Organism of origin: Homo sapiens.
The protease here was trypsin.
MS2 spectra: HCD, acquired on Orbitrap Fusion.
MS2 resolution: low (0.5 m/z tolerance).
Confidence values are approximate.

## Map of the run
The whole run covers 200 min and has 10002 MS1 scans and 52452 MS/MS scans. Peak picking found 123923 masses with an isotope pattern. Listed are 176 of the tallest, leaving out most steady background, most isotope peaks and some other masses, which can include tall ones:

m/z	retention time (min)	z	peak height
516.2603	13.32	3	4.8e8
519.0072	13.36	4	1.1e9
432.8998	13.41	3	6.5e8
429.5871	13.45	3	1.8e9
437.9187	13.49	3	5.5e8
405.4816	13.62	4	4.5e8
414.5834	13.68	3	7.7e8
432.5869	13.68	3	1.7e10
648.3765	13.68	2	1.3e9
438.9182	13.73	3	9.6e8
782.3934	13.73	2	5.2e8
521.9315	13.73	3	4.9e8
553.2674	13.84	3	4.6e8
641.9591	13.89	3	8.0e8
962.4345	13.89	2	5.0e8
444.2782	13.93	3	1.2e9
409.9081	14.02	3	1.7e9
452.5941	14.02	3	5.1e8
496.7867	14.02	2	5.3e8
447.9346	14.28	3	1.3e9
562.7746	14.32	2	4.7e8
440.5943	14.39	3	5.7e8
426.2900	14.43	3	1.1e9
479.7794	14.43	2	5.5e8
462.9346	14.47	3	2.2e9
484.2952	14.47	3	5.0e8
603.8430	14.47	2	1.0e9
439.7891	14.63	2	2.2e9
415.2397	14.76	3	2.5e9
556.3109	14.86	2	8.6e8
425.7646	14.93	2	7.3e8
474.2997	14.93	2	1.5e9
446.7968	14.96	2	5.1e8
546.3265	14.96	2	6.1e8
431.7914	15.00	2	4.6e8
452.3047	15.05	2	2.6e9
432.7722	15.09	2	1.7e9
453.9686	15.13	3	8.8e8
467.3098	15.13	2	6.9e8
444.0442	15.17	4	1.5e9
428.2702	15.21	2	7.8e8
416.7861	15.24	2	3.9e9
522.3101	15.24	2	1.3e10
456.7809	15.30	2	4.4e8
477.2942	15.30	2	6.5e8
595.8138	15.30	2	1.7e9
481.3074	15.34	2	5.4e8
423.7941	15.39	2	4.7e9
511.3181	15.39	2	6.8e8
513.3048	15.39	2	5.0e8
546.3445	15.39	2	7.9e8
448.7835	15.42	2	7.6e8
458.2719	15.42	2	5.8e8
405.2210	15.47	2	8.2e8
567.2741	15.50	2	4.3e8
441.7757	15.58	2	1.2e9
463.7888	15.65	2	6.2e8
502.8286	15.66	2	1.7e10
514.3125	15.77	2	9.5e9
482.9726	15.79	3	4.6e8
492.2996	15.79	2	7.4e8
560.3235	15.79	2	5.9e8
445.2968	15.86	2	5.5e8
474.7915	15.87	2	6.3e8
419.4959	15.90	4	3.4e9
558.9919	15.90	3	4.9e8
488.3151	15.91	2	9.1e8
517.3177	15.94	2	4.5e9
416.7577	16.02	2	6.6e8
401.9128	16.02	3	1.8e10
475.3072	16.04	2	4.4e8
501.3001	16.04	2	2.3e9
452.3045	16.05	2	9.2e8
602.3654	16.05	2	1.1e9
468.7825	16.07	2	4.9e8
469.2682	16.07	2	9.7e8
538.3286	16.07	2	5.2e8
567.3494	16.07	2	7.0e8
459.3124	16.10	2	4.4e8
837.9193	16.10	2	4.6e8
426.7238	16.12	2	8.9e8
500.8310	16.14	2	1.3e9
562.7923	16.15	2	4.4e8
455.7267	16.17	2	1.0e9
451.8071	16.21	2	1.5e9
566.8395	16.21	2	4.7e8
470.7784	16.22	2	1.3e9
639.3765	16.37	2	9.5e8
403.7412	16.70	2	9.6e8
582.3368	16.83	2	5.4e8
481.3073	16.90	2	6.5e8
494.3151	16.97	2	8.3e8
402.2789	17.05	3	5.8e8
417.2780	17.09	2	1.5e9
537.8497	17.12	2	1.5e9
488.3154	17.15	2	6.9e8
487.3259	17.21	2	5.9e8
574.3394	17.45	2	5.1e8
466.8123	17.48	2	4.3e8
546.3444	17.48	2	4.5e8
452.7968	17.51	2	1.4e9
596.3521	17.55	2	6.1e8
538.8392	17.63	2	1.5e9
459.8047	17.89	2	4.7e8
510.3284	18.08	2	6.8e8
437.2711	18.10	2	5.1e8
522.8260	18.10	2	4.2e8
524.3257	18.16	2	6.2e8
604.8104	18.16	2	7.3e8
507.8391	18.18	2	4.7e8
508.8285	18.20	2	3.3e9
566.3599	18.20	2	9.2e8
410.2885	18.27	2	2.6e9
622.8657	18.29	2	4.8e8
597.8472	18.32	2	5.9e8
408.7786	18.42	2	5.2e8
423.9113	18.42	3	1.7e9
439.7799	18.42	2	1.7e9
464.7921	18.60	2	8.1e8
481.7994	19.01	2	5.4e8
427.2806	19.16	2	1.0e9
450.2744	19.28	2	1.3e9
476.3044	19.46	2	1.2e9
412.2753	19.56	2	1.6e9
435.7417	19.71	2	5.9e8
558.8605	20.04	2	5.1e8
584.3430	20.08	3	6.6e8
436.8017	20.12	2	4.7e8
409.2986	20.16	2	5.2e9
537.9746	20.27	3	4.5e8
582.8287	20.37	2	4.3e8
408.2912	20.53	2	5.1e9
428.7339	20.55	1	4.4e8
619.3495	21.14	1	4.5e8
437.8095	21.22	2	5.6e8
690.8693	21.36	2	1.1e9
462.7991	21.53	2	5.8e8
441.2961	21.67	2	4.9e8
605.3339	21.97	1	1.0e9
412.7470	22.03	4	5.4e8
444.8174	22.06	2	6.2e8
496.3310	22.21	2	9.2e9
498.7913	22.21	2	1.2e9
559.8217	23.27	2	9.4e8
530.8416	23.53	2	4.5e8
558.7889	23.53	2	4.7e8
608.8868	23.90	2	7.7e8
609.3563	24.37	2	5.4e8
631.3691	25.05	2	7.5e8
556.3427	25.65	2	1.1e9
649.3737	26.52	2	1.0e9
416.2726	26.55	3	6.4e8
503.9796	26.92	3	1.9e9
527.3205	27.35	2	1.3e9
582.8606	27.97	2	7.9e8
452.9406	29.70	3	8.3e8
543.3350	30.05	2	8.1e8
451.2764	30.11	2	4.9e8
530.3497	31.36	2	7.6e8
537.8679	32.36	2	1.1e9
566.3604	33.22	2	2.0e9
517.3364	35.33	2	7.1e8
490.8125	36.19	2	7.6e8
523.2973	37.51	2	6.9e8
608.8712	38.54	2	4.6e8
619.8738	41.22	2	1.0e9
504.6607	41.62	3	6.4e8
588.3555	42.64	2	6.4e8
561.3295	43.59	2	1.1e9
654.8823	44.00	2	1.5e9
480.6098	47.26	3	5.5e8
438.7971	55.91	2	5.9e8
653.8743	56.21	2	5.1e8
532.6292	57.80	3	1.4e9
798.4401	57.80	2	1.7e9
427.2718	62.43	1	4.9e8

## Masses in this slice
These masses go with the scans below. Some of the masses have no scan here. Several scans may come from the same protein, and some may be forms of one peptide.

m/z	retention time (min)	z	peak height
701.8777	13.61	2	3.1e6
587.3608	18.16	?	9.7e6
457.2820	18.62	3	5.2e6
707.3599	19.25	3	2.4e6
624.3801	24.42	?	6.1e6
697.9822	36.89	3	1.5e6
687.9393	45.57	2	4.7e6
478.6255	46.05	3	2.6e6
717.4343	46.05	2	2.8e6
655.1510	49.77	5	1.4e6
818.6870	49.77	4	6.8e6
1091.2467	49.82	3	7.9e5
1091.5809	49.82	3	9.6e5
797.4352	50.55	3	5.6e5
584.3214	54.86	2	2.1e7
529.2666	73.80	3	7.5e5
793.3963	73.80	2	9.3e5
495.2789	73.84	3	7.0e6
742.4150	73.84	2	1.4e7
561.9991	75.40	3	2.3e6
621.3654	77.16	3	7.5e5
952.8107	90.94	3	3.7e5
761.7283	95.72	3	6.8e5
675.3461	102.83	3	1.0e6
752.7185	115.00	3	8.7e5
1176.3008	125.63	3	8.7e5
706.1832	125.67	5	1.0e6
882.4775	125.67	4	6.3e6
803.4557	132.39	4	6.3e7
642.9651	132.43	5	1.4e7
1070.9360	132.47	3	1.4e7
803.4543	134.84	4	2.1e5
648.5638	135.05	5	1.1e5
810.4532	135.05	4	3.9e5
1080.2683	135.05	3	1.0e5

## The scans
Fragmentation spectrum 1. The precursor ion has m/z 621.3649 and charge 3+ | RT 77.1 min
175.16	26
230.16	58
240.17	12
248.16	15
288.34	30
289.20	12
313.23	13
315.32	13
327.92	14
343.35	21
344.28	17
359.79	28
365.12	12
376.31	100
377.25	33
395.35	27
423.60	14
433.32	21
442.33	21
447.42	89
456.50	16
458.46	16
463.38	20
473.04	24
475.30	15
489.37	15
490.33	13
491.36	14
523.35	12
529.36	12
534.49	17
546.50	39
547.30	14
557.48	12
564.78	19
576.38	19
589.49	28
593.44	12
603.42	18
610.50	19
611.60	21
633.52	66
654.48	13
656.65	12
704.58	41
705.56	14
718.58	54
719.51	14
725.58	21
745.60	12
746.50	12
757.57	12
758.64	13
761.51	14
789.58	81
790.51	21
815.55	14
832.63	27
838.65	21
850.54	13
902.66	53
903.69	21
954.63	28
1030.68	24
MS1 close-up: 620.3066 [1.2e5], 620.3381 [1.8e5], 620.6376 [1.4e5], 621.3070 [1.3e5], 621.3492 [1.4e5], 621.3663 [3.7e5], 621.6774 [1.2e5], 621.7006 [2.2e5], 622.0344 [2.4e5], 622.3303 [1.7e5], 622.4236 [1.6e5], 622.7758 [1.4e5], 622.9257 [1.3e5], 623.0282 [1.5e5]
Proposed sequence: [TMT6plex]-IVM[Oxidation]EAIQQASVAK[TMT6plex], probability 0.99
Assigned peaks: a1+ 315.32 | b1+ 343.35 | y1+ 376.31 | y1+ 13C 377.25 | y2+ 447.42 | y3+ 546.50 | b3+ 589.49 | y4+ 633.52 | y5+ 704.58 | y5+ 13C 705.56 | b4+ 718.58 | b4+ 13C 719.51 | a5+ 761.51 | b5+ 789.58 | b5+ 13C 790.51 | y6-NH3+ 815.55 | y6+ 832.63 | b6+ 902.66 | b6+ 13C 903.69 | b7+ 1030.68

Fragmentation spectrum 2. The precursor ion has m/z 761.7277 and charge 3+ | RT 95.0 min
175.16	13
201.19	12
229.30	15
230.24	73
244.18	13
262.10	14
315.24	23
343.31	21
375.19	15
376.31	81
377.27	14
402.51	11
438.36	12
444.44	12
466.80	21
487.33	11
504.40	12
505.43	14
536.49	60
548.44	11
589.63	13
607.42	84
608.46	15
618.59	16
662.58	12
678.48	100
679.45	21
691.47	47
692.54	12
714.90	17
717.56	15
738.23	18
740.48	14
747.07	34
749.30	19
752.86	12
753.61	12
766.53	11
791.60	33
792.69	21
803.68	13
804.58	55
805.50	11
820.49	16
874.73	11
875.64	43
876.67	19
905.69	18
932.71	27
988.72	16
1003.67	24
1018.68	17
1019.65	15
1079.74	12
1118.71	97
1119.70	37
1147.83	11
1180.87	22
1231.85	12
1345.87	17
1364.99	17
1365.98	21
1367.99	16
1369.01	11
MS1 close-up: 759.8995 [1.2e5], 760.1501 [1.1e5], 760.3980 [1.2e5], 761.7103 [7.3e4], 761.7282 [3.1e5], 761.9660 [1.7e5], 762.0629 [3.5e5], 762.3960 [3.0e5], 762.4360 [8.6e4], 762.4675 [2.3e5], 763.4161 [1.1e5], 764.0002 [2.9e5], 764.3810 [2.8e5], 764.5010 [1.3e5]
Proposed sequence: [TMT6plex]-PGC[Carbamidomethyl]FIAGADINM[Oxidation]LAAC[Carbamidomethyl]K[TMT6plex], probability 0.99
Assigned peaks: y1+ 376.31 | y1+ 13C 377.27 | y2+ 536.49 | y3+ 607.42 | y3+ 13C 608.46 | y4+ 678.48 | y4+ 13C 679.45 | b4+ 691.47 | b4+ 13C 692.54 | b12-H2O++ 738.23 | y12++ 740.48 | b12++ 747.07 | y5+ 791.60 | y5+ 13C 792.69 | b13++ 803.68 | b5+ 804.58 | b5+ 13C 805.50 | b15++ 874.73 | b6+ 875.64 | b6+ 13C 876.67 | b7+ 932.71 | b8+ 1003.67 | b9+ 1118.71 | b9+ 13C 1119.70 | b10+ 1231.85 | b11+ 1345.87

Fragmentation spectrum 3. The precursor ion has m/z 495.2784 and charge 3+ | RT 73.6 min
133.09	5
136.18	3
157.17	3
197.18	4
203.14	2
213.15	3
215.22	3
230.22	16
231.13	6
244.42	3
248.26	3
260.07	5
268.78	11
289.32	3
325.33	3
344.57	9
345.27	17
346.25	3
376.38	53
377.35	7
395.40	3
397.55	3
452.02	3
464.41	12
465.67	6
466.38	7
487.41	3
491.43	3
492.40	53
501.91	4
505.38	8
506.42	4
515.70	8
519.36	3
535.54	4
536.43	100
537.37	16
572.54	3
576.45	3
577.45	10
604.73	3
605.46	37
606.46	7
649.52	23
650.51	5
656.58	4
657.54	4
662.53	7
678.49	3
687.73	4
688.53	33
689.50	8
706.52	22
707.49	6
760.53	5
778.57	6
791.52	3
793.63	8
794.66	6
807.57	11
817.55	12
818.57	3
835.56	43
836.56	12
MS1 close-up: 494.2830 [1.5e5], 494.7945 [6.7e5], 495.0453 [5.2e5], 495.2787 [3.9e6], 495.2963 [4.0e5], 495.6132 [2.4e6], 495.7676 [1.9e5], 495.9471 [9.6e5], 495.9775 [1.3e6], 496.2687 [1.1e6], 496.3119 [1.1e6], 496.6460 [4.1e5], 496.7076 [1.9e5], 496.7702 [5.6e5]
Proposed sequence: [TMT6plex]-DFITEIC[Carbamidomethyl]K[TMT6plex], probability 0.99
Assigned peaks: y2++ 268.78 | b1+ 345.27 | y1+ 376.38 | y1+ 13C 377.35 | a2+ 464.41 | b2+ 492.40 | y2-NH3+ 519.36 | y2+ 536.43 | y2+ 13C 537.37 | a3+ 577.45 | b3+ 605.46 | b3+ 13C 606.46 | y3+ 649.52 | y3+ 13C 650.51 | b4-H2O+ 688.53 | b4-H2O+ 13C 689.50 | b4+ 706.52 | b4+ 13C 707.49 | y4+ 778.57 | a5+ 807.57 | b5-H2O+ 817.55 | b5-H2O+ 13C 818.57 | b5+ 835.56 | b5+ 13C 836.56

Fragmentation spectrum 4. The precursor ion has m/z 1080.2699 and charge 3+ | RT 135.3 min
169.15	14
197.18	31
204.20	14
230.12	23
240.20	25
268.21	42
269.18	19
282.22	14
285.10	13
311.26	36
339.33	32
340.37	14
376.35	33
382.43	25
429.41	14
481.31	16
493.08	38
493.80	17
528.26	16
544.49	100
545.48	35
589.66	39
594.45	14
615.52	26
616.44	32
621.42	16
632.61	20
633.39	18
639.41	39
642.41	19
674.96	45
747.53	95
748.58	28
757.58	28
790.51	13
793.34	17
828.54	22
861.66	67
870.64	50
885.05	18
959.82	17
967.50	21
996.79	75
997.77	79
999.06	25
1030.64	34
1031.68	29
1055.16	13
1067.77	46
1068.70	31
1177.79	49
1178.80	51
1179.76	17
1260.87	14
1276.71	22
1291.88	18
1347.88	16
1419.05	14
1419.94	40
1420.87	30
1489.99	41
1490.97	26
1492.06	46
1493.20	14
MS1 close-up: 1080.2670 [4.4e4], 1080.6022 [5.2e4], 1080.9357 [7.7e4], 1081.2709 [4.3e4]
Proposed sequence: [TMT6plex]-AFLADPS[Formyl]AFVAAAPVAAATTAAPAAAAAPAK[TMT6plex], probability 0.85; alternatively other, probability 0.15
Assigned peaks: y1+ 376.35 | y2-H2O+ 429.41 | y3+ 544.49 | y3+ 13C 545.48 | y4+ 615.52 | b4+ 632.61 | b5+ 747.53 | b5+ 13C 748.58 | y6+ 757.58 | y7+ 828.54 | y9+ 996.79 | b8+ 1030.64 | y10+ 1067.77 | y10+ 13C 1068.70 | b9+ 1177.79 | b10+ 1276.71 | b11+ 1347.88 | b13+ 1489.99 | b13+ 13C 1490.97

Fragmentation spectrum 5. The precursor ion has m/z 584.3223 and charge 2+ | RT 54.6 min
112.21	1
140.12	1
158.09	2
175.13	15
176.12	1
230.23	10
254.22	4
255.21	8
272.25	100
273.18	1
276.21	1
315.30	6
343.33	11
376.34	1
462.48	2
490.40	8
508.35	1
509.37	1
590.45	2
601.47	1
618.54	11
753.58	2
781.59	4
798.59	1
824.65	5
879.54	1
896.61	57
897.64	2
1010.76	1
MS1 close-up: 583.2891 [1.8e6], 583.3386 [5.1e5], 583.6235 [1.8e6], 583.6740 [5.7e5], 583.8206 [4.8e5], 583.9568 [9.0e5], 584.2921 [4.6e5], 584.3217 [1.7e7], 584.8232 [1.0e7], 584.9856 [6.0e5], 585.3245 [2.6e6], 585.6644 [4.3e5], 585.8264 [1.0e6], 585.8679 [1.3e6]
Proposed sequence: [TMT6plex]-LFQYDPR, probability 0.99
Assigned peaks: y1+ 175.13 | y2-H2O+ 254.22 | y2-NH3+ 255.21 | y2+ 272.25 | a1+ 315.30 | b1+ 343.33 | a2+ 462.48 | b2+ 490.40 | a3+ 590.45 | b3-NH3+ 601.47 | b3+ 618.54 | a4+ 753.58 | b4+ 781.59 | b5+ 896.61 | b5+ 13C 897.64

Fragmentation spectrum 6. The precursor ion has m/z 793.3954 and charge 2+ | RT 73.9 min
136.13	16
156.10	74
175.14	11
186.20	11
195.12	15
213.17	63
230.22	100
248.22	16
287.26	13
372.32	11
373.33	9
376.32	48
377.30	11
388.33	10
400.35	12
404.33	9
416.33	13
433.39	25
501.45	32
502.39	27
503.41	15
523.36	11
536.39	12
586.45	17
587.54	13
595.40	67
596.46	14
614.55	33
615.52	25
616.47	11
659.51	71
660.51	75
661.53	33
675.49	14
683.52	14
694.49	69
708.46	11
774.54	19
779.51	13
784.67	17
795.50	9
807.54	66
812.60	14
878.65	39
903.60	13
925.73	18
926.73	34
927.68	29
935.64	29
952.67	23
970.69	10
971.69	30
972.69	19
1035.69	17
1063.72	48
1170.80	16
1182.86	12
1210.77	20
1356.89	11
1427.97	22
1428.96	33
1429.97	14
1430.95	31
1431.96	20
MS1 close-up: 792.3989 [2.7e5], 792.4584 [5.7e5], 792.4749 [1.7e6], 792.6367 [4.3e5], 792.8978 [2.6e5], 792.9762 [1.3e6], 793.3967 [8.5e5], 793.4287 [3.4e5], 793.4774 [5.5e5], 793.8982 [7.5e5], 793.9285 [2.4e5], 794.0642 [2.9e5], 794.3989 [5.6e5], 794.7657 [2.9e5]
Proposed sequence: [TMT6plex]-YSDVIAGQFYGH, probability 0.99
Assigned peaks: imm(Y) 136.13 | y1+ 156.10 | y2-H2O+ 195.12 | y2+ 213.17 | y3+ 376.32 | y3+ 13C 377.30 | y4+ 523.36 | b3+ 595.40 | b3+ 13C 596.46 | b4+ 694.49 | y6+ 708.46 | y7+ 779.51 | precursor-H2O++ 784.67 | b5+ 807.54 | b6+ 878.65 | b7+ 935.64 | a8+ 1035.69 | b8+ 1063.72 | b9+ 1210.77 | b11+ 1430.95 | b11+ 13C 1431.96

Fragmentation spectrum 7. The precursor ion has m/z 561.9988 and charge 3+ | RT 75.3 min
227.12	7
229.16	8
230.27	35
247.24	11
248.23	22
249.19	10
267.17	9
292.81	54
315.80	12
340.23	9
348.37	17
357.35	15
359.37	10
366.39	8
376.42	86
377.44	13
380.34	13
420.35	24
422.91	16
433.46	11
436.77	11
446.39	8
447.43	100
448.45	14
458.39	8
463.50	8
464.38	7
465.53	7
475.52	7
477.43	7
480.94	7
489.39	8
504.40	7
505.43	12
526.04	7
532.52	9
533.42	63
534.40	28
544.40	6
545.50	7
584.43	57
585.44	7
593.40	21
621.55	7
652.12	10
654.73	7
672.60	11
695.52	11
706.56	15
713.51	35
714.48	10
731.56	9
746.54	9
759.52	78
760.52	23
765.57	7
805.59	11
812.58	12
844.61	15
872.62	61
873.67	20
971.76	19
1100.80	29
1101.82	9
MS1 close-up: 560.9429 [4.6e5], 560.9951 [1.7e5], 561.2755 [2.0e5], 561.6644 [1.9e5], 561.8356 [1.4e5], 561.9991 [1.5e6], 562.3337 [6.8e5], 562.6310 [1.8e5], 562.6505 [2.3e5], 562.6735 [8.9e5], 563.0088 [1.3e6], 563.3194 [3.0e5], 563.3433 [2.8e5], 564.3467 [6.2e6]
Proposed sequence: [TMT6plex]-W[Trp->Kynurenin]LPELVEHAK[TMT6plex], probability 0.90
Assigned peaks: y3++ 292.81 | y4++ 357.35 | y1-NH3+ 359.37 | y1+ 376.42 | y1+ 13C 377.44 | b1+ 420.35 | b5++ 436.77 | y2+ 447.43 | y2+ 13C 448.45 | y6++ 463.50 | b6-H2O++ 477.43 | a2+ 505.43 | b2+ 533.42 | b2+ 13C 534.40 | y3+ 584.43 | y3+ 13C 585.44 | y4-H2O+ 695.52 | y4+ 713.51 | y4+ 13C 714.48 | a4+ 731.56 | b4+ 759.52 | b4+ 13C 760.52 | y5+ 812.58 | b5+ 872.62 | b5+ 13C 873.67 | b6+ 971.76 | b7+ 1100.80 | b7+ 13C 1101.82

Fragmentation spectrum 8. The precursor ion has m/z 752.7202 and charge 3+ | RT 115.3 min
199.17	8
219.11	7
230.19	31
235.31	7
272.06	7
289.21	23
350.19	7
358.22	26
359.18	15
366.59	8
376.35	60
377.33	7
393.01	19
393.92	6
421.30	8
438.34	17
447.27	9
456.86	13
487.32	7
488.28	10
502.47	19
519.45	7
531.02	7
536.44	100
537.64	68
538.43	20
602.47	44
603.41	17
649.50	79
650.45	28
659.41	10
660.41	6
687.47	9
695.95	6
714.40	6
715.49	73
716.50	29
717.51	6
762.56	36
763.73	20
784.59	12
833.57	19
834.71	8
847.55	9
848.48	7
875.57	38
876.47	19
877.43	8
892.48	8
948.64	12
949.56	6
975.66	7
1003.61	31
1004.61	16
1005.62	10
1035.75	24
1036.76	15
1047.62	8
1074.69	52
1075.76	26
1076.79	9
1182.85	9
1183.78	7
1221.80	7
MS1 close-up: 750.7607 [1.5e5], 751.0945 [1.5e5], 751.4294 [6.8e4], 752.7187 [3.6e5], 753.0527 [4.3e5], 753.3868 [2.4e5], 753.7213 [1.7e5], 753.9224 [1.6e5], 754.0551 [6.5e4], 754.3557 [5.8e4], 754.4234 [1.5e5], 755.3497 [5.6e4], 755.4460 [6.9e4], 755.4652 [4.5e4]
Proposed sequence: [TMT6plex]-EENLC[Carbamidomethyl]QAFSDALLC[Carbamidomethyl]K[TMT6plex], probability 0.99
Assigned peaks: y1+ 376.35 | y1+ 13C 377.33 | b5++ 438.34 | b2+ 488.28 | b6++ 502.47 | y2-NH3+ 519.45 | y2+ 536.44 | b3+ or b8-H2O++ 602.47 | y3+ 649.50 | y3+ 13C 650.45 | a4+ 687.47 | b4+ 715.49 | b4+ 13C 716.50 | y4+ 762.56 | y4+ 13C 763.73 | y5+ 833.57 | y5+ 13C 834.71 | a5+ 847.55 | b5+ 875.57 | b5+ 13C 876.47 | y6+ 948.64 | a6+ 975.66 | b6+ 1003.61 | b6+ 13C 1004.61 | y7+ 1035.75 | y7+ 13C 1036.76 | b7+ 1074.69 | b7+ 13C 1075.76 | y8+ 1182.85 | y8+ 13C 1183.78 | b8+ 1221.80

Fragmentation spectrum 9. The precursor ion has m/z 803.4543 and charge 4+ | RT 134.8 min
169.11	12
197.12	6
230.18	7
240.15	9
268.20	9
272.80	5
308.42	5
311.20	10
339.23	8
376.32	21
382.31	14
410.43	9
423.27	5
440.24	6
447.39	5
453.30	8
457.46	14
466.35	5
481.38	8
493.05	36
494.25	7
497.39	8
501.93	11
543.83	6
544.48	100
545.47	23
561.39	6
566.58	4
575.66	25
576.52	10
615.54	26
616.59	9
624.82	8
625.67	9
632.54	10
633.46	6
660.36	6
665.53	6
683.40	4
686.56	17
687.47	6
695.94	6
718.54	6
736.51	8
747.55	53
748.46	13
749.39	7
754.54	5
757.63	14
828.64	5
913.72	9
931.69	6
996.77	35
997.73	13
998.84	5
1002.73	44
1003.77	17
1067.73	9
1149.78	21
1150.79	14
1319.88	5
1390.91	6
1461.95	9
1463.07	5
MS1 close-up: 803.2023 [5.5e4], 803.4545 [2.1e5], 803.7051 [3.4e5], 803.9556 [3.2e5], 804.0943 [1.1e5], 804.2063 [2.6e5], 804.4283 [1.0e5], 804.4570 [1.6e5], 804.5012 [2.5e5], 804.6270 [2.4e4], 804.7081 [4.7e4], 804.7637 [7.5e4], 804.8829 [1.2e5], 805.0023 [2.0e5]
Relative to scan 4, the neutral mass is about 28.00 Da lighter. Shared peaks include that scan's b5+, y1+, y3+, y4+, y6+, y7+, y9+ and y10+. Shifted by that mass: that scan's b8+ to 1002.73, b9+ to 1149.78, b11+ to 1319.88, b13+ to 1461.95.
Proposed sequence: [TMT6plex]-AFLADPSAFVAAAPVAAATTAAPAAAAAPAK[TMT6plex], probability 0.99
Assigned peaks: y3++ 272.80 | y4++ 308.42 | y1+ 376.32 | y2+ 447.39 | b7++ 466.35 | b8++ 501.93 | y3+ 544.48 | y3+ 13C 545.47 | b3+ 561.39 | b9++ 575.66 | y4+ 615.54 | y4+ 13C 616.59 | b4+ 632.54 | y5+ 686.56 | y5+ 13C 687.47 | b5+ 747.55 | b5+ 13C 748.46 | y6+ 757.63 | y7+ 828.64 | b7-H2O+ 913.72 | b7+ 931.69 | y9+ 996.77 | y9+ 13C 997.73 | b8+ 1002.73 | b8+ 13C 1003.77 | y10+ 1067.73 | b9+ 1149.78 | b9+ 13C 1150.79 | b11+ 1319.88 | b12+ 1390.91 | b13+ 1461.95 | b13+ 13C 1463.07

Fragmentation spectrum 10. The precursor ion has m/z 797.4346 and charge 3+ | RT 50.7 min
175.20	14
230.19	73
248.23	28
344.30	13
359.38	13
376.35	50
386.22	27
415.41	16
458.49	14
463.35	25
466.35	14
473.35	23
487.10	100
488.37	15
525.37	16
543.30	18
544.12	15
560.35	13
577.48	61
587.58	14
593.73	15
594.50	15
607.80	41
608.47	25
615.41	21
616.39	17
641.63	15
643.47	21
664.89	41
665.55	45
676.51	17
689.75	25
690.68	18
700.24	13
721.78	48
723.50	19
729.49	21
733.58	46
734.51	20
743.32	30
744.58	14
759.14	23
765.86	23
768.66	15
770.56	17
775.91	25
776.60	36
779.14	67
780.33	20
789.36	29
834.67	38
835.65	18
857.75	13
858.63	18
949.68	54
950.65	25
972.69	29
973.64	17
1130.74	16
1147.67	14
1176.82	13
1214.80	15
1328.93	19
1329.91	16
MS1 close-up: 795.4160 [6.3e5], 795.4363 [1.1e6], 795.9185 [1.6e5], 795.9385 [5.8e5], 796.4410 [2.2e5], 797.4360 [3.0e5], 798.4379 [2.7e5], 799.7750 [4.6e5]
Proposed sequence: [TMT6plex]-RPTVSSDLENIDTGVNSK[TMT6plex], probability 0.99
Assigned peaks: y1-NH3+ 359.38 | y1+ 376.35 | y2+ 463.35 | b7++ 487.10 | y3+ 577.48 | b9++ 607.80 | b10++ 664.89 | y4+ 676.51 | b11++ 721.78 | y5+ 733.58 | y5+ 13C 734.51 | b5+ 770.56 | b12++ 779.14 | y6+ 834.67 | y6+ 13C 835.65 | y7+ 949.68 | y7+ 13C 950.65 | b7+ 972.69 | b7+ 13C 973.64 | y9+ 1176.82 | b9+ 1214.80 | b10+ 1328.93 | b10+ 13C 1329.91

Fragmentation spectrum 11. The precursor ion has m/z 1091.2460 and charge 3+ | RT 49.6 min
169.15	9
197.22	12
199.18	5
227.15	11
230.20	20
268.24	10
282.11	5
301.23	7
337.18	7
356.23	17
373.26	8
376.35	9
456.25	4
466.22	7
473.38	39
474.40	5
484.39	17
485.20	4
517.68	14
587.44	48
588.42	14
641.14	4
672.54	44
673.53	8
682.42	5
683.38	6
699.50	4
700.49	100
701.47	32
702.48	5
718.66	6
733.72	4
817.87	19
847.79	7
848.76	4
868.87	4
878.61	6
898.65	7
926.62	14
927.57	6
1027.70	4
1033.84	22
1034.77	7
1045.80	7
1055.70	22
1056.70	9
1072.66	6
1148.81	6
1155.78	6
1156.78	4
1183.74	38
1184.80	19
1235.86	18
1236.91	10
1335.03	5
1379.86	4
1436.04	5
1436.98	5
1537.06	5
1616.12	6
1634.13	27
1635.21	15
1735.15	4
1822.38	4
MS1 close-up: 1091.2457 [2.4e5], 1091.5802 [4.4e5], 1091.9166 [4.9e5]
Proposed sequence: [TMT6plex]-AGDNIPEEQPVASTPTTVSDGENK[TMT6plex]K[TMT6plex], probability 0.99
Assigned peaks: b1+ 301.23 | y1+ 376.35 | b3+ 473.38 | b3+ 13C 474.40 | y5++ 517.68 | b4+ 587.44 | b4+ 13C 588.42 | a5+ 672.54 | b5-H2O+ 682.42 | b5+ 700.49 | b5+ 13C 701.47 | y9++ 718.66 | y2+ 733.72 | y11++ 817.87 | y3+ 847.79 | y3+ 13C 848.76 | a7+ 898.65 | b7+ 926.62 | b7+ 13C 927.57 | a8+ 1027.70 | y5+ 1033.84 | y5+ 13C 1034.77 | b8+ 1055.70 | b8+ 13C 1056.70 | y6+ 1148.81 | a9+ 1155.78 | b9+ 1183.74 | b9+ 13C 1184.80 | y7+ 1235.86 | y7+ 13C 1236.91 | b11+ 1379.86 | y9+ 1436.04 | y9+ 13C 1436.98 | y10+ 1537.06 | y11-H2O+ 1616.12 | y11+ 1634.13 | y11+ 13C 1635.21 | y12+ 1735.15

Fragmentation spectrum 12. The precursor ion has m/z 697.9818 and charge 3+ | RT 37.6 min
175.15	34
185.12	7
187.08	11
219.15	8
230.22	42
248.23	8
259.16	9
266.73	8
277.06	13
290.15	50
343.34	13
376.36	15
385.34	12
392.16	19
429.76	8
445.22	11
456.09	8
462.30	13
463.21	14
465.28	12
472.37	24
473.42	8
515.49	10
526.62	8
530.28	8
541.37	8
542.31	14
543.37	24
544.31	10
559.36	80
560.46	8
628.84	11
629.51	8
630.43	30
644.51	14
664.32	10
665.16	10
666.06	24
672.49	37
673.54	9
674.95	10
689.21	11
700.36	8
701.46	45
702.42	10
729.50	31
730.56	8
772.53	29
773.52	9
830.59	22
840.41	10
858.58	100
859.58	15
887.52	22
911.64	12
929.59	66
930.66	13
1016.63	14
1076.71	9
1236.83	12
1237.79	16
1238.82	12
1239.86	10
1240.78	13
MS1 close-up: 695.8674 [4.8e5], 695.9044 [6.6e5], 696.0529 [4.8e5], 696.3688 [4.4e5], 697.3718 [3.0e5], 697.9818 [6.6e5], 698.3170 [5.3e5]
Proposed sequence: [TMT6plex]-LEAEGEAM[Oxidation]EDAAAPGDDR, probability 0.99
Assigned peaks: y1+ 175.15 | y2+ 290.15 | b1+ 343.34 | b6++ 429.76 | y4+ 462.30 | b2+ 472.37 | b2+ 13C 473.42 | a3+ 515.49 | y5-H2O+ 541.37 | y5-NH3+ 542.31 | b3+ 543.37 | b3+ 13C 544.31 | y5+ 559.36 | y5+ 13C 560.46 | y6+ 630.43 | a4+ 644.51 | b4+ 672.49 | b4+ 13C 673.54 | y7+ 701.46 | y7+ 13C 702.42 | b5+ 729.50 | b5+ 13C 730.56 | y8+ 772.53 | y8+ 13C 773.52 | a6+ 830.59 | b6+ 858.58 | b6+ 13C 859.58 | y9+ 887.52 | b7-H2O+ 911.64 | b7+ 929.59 | b7+ 13C 930.66 | y10+ 1016.63 | b8+ 1076.71

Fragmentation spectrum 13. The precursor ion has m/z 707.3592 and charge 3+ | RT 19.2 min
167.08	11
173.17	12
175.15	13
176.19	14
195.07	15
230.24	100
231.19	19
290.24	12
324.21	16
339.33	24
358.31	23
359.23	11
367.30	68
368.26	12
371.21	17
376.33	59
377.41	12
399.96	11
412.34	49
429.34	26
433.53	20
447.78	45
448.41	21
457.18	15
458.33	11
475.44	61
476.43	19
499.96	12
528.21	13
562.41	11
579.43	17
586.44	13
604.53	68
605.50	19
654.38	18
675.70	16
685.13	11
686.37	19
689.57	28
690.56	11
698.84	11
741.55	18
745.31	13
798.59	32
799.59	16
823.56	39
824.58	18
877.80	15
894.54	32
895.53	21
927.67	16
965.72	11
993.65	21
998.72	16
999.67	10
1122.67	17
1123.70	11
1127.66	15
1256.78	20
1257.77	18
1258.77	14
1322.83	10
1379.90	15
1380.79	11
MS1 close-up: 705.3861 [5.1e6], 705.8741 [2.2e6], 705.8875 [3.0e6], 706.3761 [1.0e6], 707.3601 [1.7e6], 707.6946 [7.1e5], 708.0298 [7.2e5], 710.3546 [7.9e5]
Proposed sequence: [TMT6plex]-HPDEDAVEAEGHEVK[TMT6plex], probability 0.99
Assigned peaks: b3++ 290.24 | a1+ 339.33 | b1+ 367.30 | b1+ 13C 368.26 | y1+ 376.33 | y1+ 13C 377.41 | y5++ 399.96 | b5++ 412.34 | y10+++ 433.53 | b6++ 447.78 | y2+ 475.44 | y2+ 13C 476.43 | y7++ 499.96 | b3+ 579.43 | y3-H2O+ 586.44 | y3+ 604.53 | y3+ 13C 605.50 | y4+ 741.55 | y5+ 798.59 | y5+ 13C 799.59 | b13++ or b5+ 823.56 | y14++ 877.80 | b6+ 894.54 | b6+ 13C 895.53 | y6+ 927.67 | b7+ 993.65 | y7+ 998.72 | y7+ 13C 999.67 | b8+ 1122.67 | b8+ 13C 1123.70 | y8+ 1127.66 | b10+ 1322.83

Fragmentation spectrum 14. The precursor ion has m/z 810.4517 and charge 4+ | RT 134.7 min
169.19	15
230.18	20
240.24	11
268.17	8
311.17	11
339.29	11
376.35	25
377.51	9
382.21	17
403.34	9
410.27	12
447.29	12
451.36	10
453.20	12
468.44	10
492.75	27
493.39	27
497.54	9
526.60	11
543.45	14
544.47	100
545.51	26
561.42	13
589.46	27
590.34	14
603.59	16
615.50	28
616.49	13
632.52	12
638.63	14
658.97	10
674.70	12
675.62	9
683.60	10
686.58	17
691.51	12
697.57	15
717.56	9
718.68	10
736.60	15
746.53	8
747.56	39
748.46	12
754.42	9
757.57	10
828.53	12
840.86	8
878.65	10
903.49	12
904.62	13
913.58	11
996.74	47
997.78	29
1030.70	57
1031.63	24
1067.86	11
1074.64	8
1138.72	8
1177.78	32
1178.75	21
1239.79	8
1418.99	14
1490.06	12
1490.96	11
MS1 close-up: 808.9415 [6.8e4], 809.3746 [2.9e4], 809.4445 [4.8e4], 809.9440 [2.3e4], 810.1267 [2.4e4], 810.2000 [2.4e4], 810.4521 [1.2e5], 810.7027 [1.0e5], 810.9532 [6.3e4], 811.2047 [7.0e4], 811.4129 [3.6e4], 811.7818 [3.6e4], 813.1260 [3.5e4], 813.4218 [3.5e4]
Same neutral mass as scan 4, in a different charge state. The peaks in common include that scan's b9+, y1+, y3+, y4+, y6+, y7+, y9+ and y10+.
Proposed sequence: [TMT6plex]-AFLADPS[Formyl]AFVAAAPVAAATTAAPAAAAAPAK[TMT6plex], probability 0.80; alternatively other, probability 0.20
Assigned peaks: y1+ 376.35 | y2+ 447.29 | b3-H2O+ 543.45 | y3+ 544.47 | y3+ 13C 545.51 | b3+ 561.42 | y4+ 615.50 | y4+ 13C 616.49 | b4+ 632.52 | y5+ 686.58 | b5+ 747.56 | b5+ 13C 748.46 | y6+ 757.57 | y7+ 828.53 | y9+ 996.74 | y9+ 13C 997.78 | b8+ 1030.70 | y10+ 1067.86 | y11+ 1138.72 | b9+ 1177.78 | b9+ 13C 1178.75 | y12+ 1239.79 | b12+ 1418.99

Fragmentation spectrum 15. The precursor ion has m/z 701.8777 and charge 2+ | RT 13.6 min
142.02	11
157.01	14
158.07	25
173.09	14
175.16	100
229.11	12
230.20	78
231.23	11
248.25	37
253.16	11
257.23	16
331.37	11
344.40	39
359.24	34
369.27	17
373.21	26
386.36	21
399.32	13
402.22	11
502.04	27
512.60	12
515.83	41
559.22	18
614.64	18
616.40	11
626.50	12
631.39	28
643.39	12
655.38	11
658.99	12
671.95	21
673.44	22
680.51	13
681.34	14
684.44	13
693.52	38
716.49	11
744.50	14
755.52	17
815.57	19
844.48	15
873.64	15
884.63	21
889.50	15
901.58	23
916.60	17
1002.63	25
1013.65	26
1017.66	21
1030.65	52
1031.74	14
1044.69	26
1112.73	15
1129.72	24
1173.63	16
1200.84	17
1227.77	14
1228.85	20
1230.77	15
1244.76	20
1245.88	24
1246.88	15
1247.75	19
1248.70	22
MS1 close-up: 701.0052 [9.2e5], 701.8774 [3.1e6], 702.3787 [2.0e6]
Proposed sequence: [TMT6plex]-RQEEEEVVR, probability 0.99
Assigned peaks: y1+ 175.16 | y2-NH3+ 257.23 | y3+ 373.21 | b1+ 386.36 | b6++ 515.83 | b3-NH3+ 626.50 | y5+ 631.39 | b3+ 643.39 | b4-NH3+ 755.52 | y7+ 889.50 | b5+ 901.58 | b6-NH3+ 1013.65 | y8+ 1017.66 | b6+ 1030.65 | b6+ 13C 1031.74 | b7+ 1129.72 | b8+ 1228.85

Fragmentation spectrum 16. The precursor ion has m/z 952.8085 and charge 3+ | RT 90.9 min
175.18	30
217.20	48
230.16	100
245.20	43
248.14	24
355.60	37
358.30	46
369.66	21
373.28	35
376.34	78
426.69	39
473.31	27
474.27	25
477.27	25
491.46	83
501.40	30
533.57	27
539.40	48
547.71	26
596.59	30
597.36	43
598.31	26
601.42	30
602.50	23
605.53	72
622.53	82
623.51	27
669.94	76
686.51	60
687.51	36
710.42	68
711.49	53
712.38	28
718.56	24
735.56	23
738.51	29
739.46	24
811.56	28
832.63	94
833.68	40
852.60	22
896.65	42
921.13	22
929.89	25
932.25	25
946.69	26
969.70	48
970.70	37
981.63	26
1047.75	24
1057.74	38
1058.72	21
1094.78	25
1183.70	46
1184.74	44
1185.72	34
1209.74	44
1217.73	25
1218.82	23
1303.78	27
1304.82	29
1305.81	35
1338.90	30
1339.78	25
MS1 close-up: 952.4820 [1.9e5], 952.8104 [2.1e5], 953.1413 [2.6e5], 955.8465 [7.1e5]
Proposed sequence: [TMT6plex]-QWGHNELDEPFYTNPIM[Oxidation]YK[TMT6plex], probability 0.99
Assigned peaks: b1+ 358.30 | b4++ 369.66 | y1+ 376.34 | b6++ 491.46 | y2+ 539.40 | b3+ 601.42 | b8++ 605.53 | b9++ 669.94 | y3+ 686.51 | b10++ 718.56 | b4+ 738.51 | b5+ 852.60 | y5+ 896.65 | b6+ 981.63 | b8+ 1209.74

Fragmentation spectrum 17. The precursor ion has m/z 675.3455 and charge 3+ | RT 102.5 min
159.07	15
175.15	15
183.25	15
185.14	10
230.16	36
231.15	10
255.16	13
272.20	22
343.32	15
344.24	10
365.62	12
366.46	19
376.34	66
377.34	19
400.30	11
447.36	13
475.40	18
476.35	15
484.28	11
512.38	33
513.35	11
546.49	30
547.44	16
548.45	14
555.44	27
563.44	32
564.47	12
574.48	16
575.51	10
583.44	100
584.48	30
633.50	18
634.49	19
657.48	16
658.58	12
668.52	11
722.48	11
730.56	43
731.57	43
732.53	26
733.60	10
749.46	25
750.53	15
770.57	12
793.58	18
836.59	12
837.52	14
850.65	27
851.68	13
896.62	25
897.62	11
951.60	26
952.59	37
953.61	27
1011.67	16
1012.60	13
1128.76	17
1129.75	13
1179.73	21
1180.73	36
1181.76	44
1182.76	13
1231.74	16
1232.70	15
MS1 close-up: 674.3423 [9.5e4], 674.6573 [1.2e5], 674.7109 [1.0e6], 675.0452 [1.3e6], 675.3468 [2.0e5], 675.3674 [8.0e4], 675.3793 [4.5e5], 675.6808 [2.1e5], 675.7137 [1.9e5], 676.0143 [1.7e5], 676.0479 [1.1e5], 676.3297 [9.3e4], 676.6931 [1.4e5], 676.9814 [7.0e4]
Proposed sequence: [TMT6plex]-PGGAAPLGYDFWYQPR, probability 0.99
Assigned peaks: imm(W) 159.07 | y1+ 175.15 | y2-NH3+ 255.16 | y2+ 272.20 | y3+ 400.30 | b4+ 512.38 | b4+ 13C 513.35 | y4+ 563.44 | y4+ 13C 564.47 | b5+ 583.44 | b5+ 13C 584.48 | b12-H2O++ 722.48 | y5+ 749.46 | y5+ 13C 750.53 | b7+ 793.58 | b8+ 850.65 | b8+ 13C 851.68 | y6+ 896.62 | y6+ 13C 897.62 | y7+ 1011.67 | b10+ 1128.76 | b10+ 13C 1129.75 | y9+ 1231.74 | y9+ 13C 1232.70

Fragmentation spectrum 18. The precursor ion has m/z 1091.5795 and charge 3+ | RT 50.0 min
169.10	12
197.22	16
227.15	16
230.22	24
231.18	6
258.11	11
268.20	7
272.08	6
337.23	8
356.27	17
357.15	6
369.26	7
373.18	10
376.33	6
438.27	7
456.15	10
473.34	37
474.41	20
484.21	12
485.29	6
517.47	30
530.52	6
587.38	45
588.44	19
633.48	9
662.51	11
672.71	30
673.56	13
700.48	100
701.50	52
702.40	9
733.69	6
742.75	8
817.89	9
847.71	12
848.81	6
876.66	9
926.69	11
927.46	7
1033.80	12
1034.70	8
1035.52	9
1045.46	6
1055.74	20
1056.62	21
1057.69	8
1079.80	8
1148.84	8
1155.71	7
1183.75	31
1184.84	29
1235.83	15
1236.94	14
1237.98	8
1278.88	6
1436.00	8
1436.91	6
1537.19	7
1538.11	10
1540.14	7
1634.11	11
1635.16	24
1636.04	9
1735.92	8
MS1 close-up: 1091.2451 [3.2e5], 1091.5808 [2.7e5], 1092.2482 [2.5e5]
Proposed sequence: [TMT6plex]-AGDNIPEEQPVASTPTTVSDGENK[TMT6plex]K[TMT6plex] via the M+1 peak, probability 0.85; alternatively other, probability 0.15
Assigned peaks: y1+ 376.33 | b3+ 473.34 | y5++ 517.47 | b4+ 587.38 | b4+ 13C 588.44 | b5+ 700.48 | b5+ 13C 701.50 | y2+ 733.69 | y11++ 817.89 | y3+ 847.71 | y3+ 13C 848.81 | b7+ 926.69 | y5+ 1033.80 | y5+ 13C 1034.70 | y16++ 1045.46 | b8+ 1055.74 | y6+ or b21++ 1148.84 | a9+ 1155.71 | b9+ 1183.75 | b9+ 13C 1184.84 | y7+ 1235.83 | y7+ 13C 1236.94 | y9+ 1436.00 | y9+ 13C 1436.91 | y11+ 1634.11 | b15+ 1735.92

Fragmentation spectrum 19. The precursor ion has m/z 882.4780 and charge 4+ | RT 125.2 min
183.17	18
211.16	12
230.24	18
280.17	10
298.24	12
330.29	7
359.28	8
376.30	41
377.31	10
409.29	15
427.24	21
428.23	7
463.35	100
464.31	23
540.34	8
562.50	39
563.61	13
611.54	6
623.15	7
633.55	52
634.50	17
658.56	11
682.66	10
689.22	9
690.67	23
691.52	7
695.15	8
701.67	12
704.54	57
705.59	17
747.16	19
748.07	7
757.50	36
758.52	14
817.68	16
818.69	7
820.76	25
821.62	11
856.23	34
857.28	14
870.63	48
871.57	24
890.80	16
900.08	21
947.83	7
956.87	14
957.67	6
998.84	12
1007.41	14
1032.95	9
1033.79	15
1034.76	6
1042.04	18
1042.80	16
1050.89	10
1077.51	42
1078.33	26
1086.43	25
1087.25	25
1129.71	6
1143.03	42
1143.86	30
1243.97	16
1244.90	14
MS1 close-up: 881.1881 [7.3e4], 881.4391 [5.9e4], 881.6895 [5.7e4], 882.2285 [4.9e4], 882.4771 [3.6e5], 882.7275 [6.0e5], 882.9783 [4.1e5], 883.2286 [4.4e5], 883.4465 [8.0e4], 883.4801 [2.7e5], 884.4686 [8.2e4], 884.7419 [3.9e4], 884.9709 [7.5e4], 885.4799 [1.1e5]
Proposed sequence: [TMT6plex]-EVEAVIPDHC[Carbamidomethyl]IFASNTSALPISEIAAVSK[TMT6plex], probability 0.99
Assigned peaks: b1+ 359.28 | y1+ 376.30 | y1+ 13C 377.31 | y2+ 463.35 | y2+ 13C 464.31 | y3+ 562.50 | y3+ 13C 563.61 | y4+ 633.55 | y4+ 13C 634.50 | b4+ 658.56 | b10++ 690.67 | y5+ 704.54 | y5+ 13C 705.59 | b11++ 747.16 | b5+ 757.50 | b5+ 13C 758.52 | y6+ 817.68 | y6+ 13C 818.69 | b12++ 820.76 | b13++ 856.23 | b6+ 870.63 | b6+ 13C 871.57 | b15++ 956.87 | b16++ 1007.41 | y8+ 1033.79 | y8+ 13C 1034.76 | b17++ 1050.89 | b18++ 1086.43 | y9-NH3+ 1129.71 | b19++ 1143.03 | y10+ 1243.97 | y10+ 13C 1244.90

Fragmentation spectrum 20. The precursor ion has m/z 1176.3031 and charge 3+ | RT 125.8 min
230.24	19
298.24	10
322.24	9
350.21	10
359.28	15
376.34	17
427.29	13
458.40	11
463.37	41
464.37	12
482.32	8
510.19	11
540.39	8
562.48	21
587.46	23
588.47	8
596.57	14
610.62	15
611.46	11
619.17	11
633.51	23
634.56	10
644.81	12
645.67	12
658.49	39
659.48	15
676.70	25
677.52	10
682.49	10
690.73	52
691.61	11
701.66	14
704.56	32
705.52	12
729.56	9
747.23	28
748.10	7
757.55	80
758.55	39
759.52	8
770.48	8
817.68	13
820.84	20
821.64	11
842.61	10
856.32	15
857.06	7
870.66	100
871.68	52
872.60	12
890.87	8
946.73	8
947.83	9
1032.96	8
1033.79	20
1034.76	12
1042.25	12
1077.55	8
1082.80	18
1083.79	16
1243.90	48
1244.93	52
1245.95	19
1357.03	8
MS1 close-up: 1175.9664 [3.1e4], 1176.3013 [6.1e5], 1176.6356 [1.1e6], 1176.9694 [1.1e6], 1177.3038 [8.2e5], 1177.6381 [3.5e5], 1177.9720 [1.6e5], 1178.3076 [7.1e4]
The same neutral mass as scan 19, at another charge. Shared peaks include that scan's y1+, y2+, y3+, y4+, y5+, y6+, y8+ and y10+.
Proposed sequence: [TMT6plex]-EVEAVIPDHC[Carbamidomethyl]IFASNTSALPISEIAAVSK[TMT6plex], probability 0.99
Assigned peaks: b1+ 359.28 | y1+ 376.34 | b2+ 458.40 | y2+ 463.37 | y2+ 13C 464.37 | y3+ 562.48 | b3+ 587.46 | b3+ 13C 588.47 | b9++ 610.62 | y4+ 633.51 | y4+ 13C 634.56 | b4+ 658.49 | b4+ 13C 659.48 | b10++ 690.73 | y5+ 704.56 | y5+ 13C 705.52 | a5+ 729.56 | b11++ 747.23 | b5+ 757.55 | b5+ 13C 758.55 | y6+ 817.68 | a6+ 842.61 | b13++ 856.32 | b6+ 870.66 | b6+ 13C 871.68 | y7+ 946.73 | b15-H2O++ 947.83 | y8+ 1033.79 | y8+ 13C 1034.76 | b8+ 1082.80 | y10+ 1243.90 | y11+ 1357.03

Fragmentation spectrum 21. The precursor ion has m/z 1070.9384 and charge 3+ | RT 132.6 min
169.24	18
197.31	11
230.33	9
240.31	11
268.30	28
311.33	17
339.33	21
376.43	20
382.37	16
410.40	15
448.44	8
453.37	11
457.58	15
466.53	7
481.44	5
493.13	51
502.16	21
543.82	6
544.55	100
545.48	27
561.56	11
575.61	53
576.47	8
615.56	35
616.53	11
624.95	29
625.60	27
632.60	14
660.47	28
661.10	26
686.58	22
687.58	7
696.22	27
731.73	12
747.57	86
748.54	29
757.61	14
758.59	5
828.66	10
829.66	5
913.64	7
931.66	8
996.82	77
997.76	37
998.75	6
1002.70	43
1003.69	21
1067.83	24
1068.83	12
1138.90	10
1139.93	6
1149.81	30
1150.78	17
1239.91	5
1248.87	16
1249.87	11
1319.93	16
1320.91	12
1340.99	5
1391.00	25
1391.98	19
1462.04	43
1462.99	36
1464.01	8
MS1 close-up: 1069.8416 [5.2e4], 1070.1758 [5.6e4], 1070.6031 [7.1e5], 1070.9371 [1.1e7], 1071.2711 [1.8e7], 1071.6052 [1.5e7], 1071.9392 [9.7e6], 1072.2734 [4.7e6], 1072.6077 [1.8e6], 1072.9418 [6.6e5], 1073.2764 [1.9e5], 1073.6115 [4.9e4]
Same neutral mass as scan 9, in a different charge state, but 2 min earlier. The peaks in common include that scan's y1+, y3+, y4+, y5+, y6+, y7+, y9+ and y10+.
Proposed sequence: [TMT6plex]-AFLADPSAFVAAAPVAAATTAAPAAAAAPAK[TMT6plex], probability 0.99
Assigned peaks: y1+ 376.43 | b2+ 448.44 | b7++ 466.53 | b8++ 502.16 | y3+ 544.55 | y3+ 13C 545.48 | b3+ 561.56 | b9++ 575.61 | y4+ 615.56 | y4+ 13C 616.53 | b4+ 632.60 | y5+ 686.58 | y5+ 13C 687.58 | b12++ 696.22 | b13++ 731.73 | b5+ 747.57 | b5+ 13C 748.54 | y6+ 757.61 | y6+ 13C 758.59 | y7+ 828.66 | b7-H2O+ 913.64 | b7+ 931.66 | y9+ 996.82 | y9+ 13C 997.76 | b8+ 1002.70 | b8+ 13C 1003.69 | y10+ 1067.83 | y10+ 13C 1068.83 | y11+ 1138.90 | y11+ 13C 1139.93 | b9+ 1149.81 | b9+ 13C 1150.78 | y12+ 1239.91 | b10+ 1248.87 | b10+ 13C 1249.87 | b11+ 1319.93 | b11+ 13C 1320.91 | y13+ 1340.99 | b12+ 1391.00 | b12+ 13C 1391.98 | b13+ 1462.04 | b13+ 13C 1462.99

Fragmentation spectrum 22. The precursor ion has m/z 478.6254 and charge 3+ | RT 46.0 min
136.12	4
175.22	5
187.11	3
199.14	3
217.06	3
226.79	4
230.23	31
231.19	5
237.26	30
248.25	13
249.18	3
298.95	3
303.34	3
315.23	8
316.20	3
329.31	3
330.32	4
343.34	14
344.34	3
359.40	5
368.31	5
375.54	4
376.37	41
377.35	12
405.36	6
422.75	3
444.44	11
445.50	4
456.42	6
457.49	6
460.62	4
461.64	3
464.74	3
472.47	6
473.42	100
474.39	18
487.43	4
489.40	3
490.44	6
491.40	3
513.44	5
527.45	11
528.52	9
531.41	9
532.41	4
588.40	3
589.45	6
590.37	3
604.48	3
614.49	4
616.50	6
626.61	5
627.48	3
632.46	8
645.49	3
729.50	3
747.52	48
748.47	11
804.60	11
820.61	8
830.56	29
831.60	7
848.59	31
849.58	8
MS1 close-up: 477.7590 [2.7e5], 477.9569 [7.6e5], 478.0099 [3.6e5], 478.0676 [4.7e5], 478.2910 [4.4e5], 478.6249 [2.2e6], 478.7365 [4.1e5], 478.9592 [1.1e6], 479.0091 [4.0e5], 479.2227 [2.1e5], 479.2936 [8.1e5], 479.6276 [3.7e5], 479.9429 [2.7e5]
Proposed sequence: [TMT6plex]-LTSTDTIPK[TMT6plex], probability 0.95
Assigned peaks: y2++ 237.26 | b1+ 343.34 | y1+ 376.37 | y1+ 13C 377.35 | b2+ 444.44 | b2+ 13C 445.50 | y2-NH3+ 456.42 | y2+ 473.42 | y2+ 13C 474.39 | b3-H2O+ 513.44 | b3+ 531.41 | b3+ 13C 532.41 | b4-H2O+ 614.49 | b4+ 632.46 | b5-H2O+ 729.50 | b5+ 747.52 | b5+ 13C 748.47 | b6-H2O+ 830.56 | b6-H2O+ 13C 831.60 | b6+ 848.59 | b6+ 13C 849.58

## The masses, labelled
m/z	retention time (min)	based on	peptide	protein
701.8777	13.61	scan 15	[TMT6plex]-RQEEEEVVR	YTHDF1
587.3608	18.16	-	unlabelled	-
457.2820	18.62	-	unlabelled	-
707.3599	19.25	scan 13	[TMT6plex]-HPDEDAVEAEGHEVK[TMT6plex]	PPP4R2
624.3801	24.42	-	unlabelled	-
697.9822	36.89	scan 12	[TMT6plex]-LEAEGEAM[Oxidation]EDAAAPGDDR	NDUFV3
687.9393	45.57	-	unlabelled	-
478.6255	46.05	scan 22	[TMT6plex]-LTSTDTIPK[TMT6plex]	EPB41
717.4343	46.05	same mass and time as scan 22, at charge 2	[TMT6plex]-LTSTDTIPK[TMT6plex]	EPB41
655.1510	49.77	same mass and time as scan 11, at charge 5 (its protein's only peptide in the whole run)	[TMT6plex]-AGDNIPEEQPVASTPTTVSDGENK[TMT6plex]K[TMT6plex]	TMX2 (rests on one peptide)
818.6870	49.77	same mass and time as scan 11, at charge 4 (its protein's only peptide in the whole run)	[TMT6plex]-AGDNIPEEQPVASTPTTVSDGENK[TMT6plex]K[TMT6plex]	TMX2 (rests on one peptide)
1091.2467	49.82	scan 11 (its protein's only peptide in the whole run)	[TMT6plex]-AGDNIPEEQPVASTPTTVSDGENK[TMT6plex]K[TMT6plex]	TMX2 (rests on one peptide)
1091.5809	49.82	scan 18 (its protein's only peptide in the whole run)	[TMT6plex]-AGDNIPEEQPVASTPTTVSDGENK[TMT6plex]K[TMT6plex] via the M+1 peak	TMX2 (rests on one peptide)
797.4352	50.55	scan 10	[TMT6plex]-RPTVSSDLENIDTGVNSK[TMT6plex]	CCNB2
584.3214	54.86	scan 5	[TMT6plex]-LFQYDPR	SMPDL3A
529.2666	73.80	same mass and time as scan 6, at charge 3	[TMT6plex]-YSDVIAGQFYGH	SMPDL3A
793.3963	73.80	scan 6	[TMT6plex]-YSDVIAGQFYGH	SMPDL3A
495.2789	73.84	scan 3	[TMT6plex]-DFITEIC[Carbamidomethyl]K[TMT6plex]	PNPT1
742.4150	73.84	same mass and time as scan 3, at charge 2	[TMT6plex]-DFITEIC[Carbamidomethyl]K[TMT6plex]	PNPT1
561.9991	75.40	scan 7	[TMT6plex]-W[Trp->Kynurenin]LPELVEHAK[TMT6plex]	ALDH6A1
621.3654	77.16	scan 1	[TMT6plex]-IVM[Oxidation]EAIQQASVAK[TMT6plex]	PNPT1
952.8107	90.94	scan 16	[TMT6plex]-QWGHNELDEPFYTNPIM[Oxidation]YK[TMT6plex]	DHTKD1
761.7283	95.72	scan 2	[TMT6plex]-PGC[Carbamidomethyl]FIAGADINM[Oxidation]LAAC[Carbamidomethyl]K[TMT6plex]	HADHA
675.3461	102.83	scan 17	[TMT6plex]-PGGAAPLGYDFWYQPR	SELENBP1
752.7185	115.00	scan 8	[TMT6plex]-EENLC[Carbamidomethyl]QAFSDALLC[Carbamidomethyl]K[TMT6plex]	CCNB2
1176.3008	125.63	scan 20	[TMT6plex]-EVEAVIPDHC[Carbamidomethyl]IFASNTSALPISEIAAVSK[TMT6plex]	HADHA
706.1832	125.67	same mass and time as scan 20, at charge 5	[TMT6plex]-EVEAVIPDHC[Carbamidomethyl]IFASNTSALPISEIAAVSK[TMT6plex]	HADHA
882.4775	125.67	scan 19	[TMT6plex]-EVEAVIPDHC[Carbamidomethyl]IFASNTSALPISEIAAVSK[TMT6plex]	HADHA
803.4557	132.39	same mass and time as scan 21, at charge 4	[TMT6plex]-AFLADPSAFVAAAPVAAATTAAPAAAAAPAK[TMT6plex]	RPLP0
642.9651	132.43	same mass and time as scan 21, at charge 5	[TMT6plex]-AFLADPSAFVAAAPVAAATTAAPAAAAAPAK[TMT6plex]	RPLP0
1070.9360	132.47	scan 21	[TMT6plex]-AFLADPSAFVAAAPVAAATTAAPAAAAAPAK[TMT6plex]	RPLP0
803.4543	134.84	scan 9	[TMT6plex]-AFLADPSAFVAAAPVAAATTAAPAAAAAPAK[TMT6plex]	RPLP0
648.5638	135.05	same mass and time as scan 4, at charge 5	[TMT6plex]-AFLADPS[Formyl]AFVAAAPVAAATTAAPAAAAAPAK[TMT6plex]	RPLP0
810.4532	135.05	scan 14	[TMT6plex]-AFLADPS[Formyl]AFVAAAPVAAATTAAPAAAAAPAK[TMT6plex] (uncertain)	RPLP0, if the peptide is right
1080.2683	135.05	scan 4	[TMT6plex]-AFLADPS[Formyl]AFVAAAPVAAATTAAPAAAAAPAK[TMT6plex]	RPLP0

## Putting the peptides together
- Scans 1 and 3: 2 peptides of Polyribonucleotide nucleotidyltransferase 1, mitochondrial (PNPT1, Q8TCS8). These scans cover residues 570-582 and 662-669 of its 783 residues.
- Scans 2, 19 and 20: 2 peptides of Trifunctional enzyme subunit alpha, mitochondrial (HADHA, P40939). These scans cover residues 95-111 and 461-489 of its 763 residues.
- Scans 5 and 6: 2 peptides of Cyclic GMP-AMP phosphodiesterase SMPDL3A (SMPDL3A, Q92484). These scans cover residues 282-293 and 337-343 of its 453 residues.
- Scans 8 and 10: 2 peptides of G2/mitotic-specific cyclin-B2 (CCNB2, O95067). These scans cover residues 6-23 and 102-116 of its 398 residues.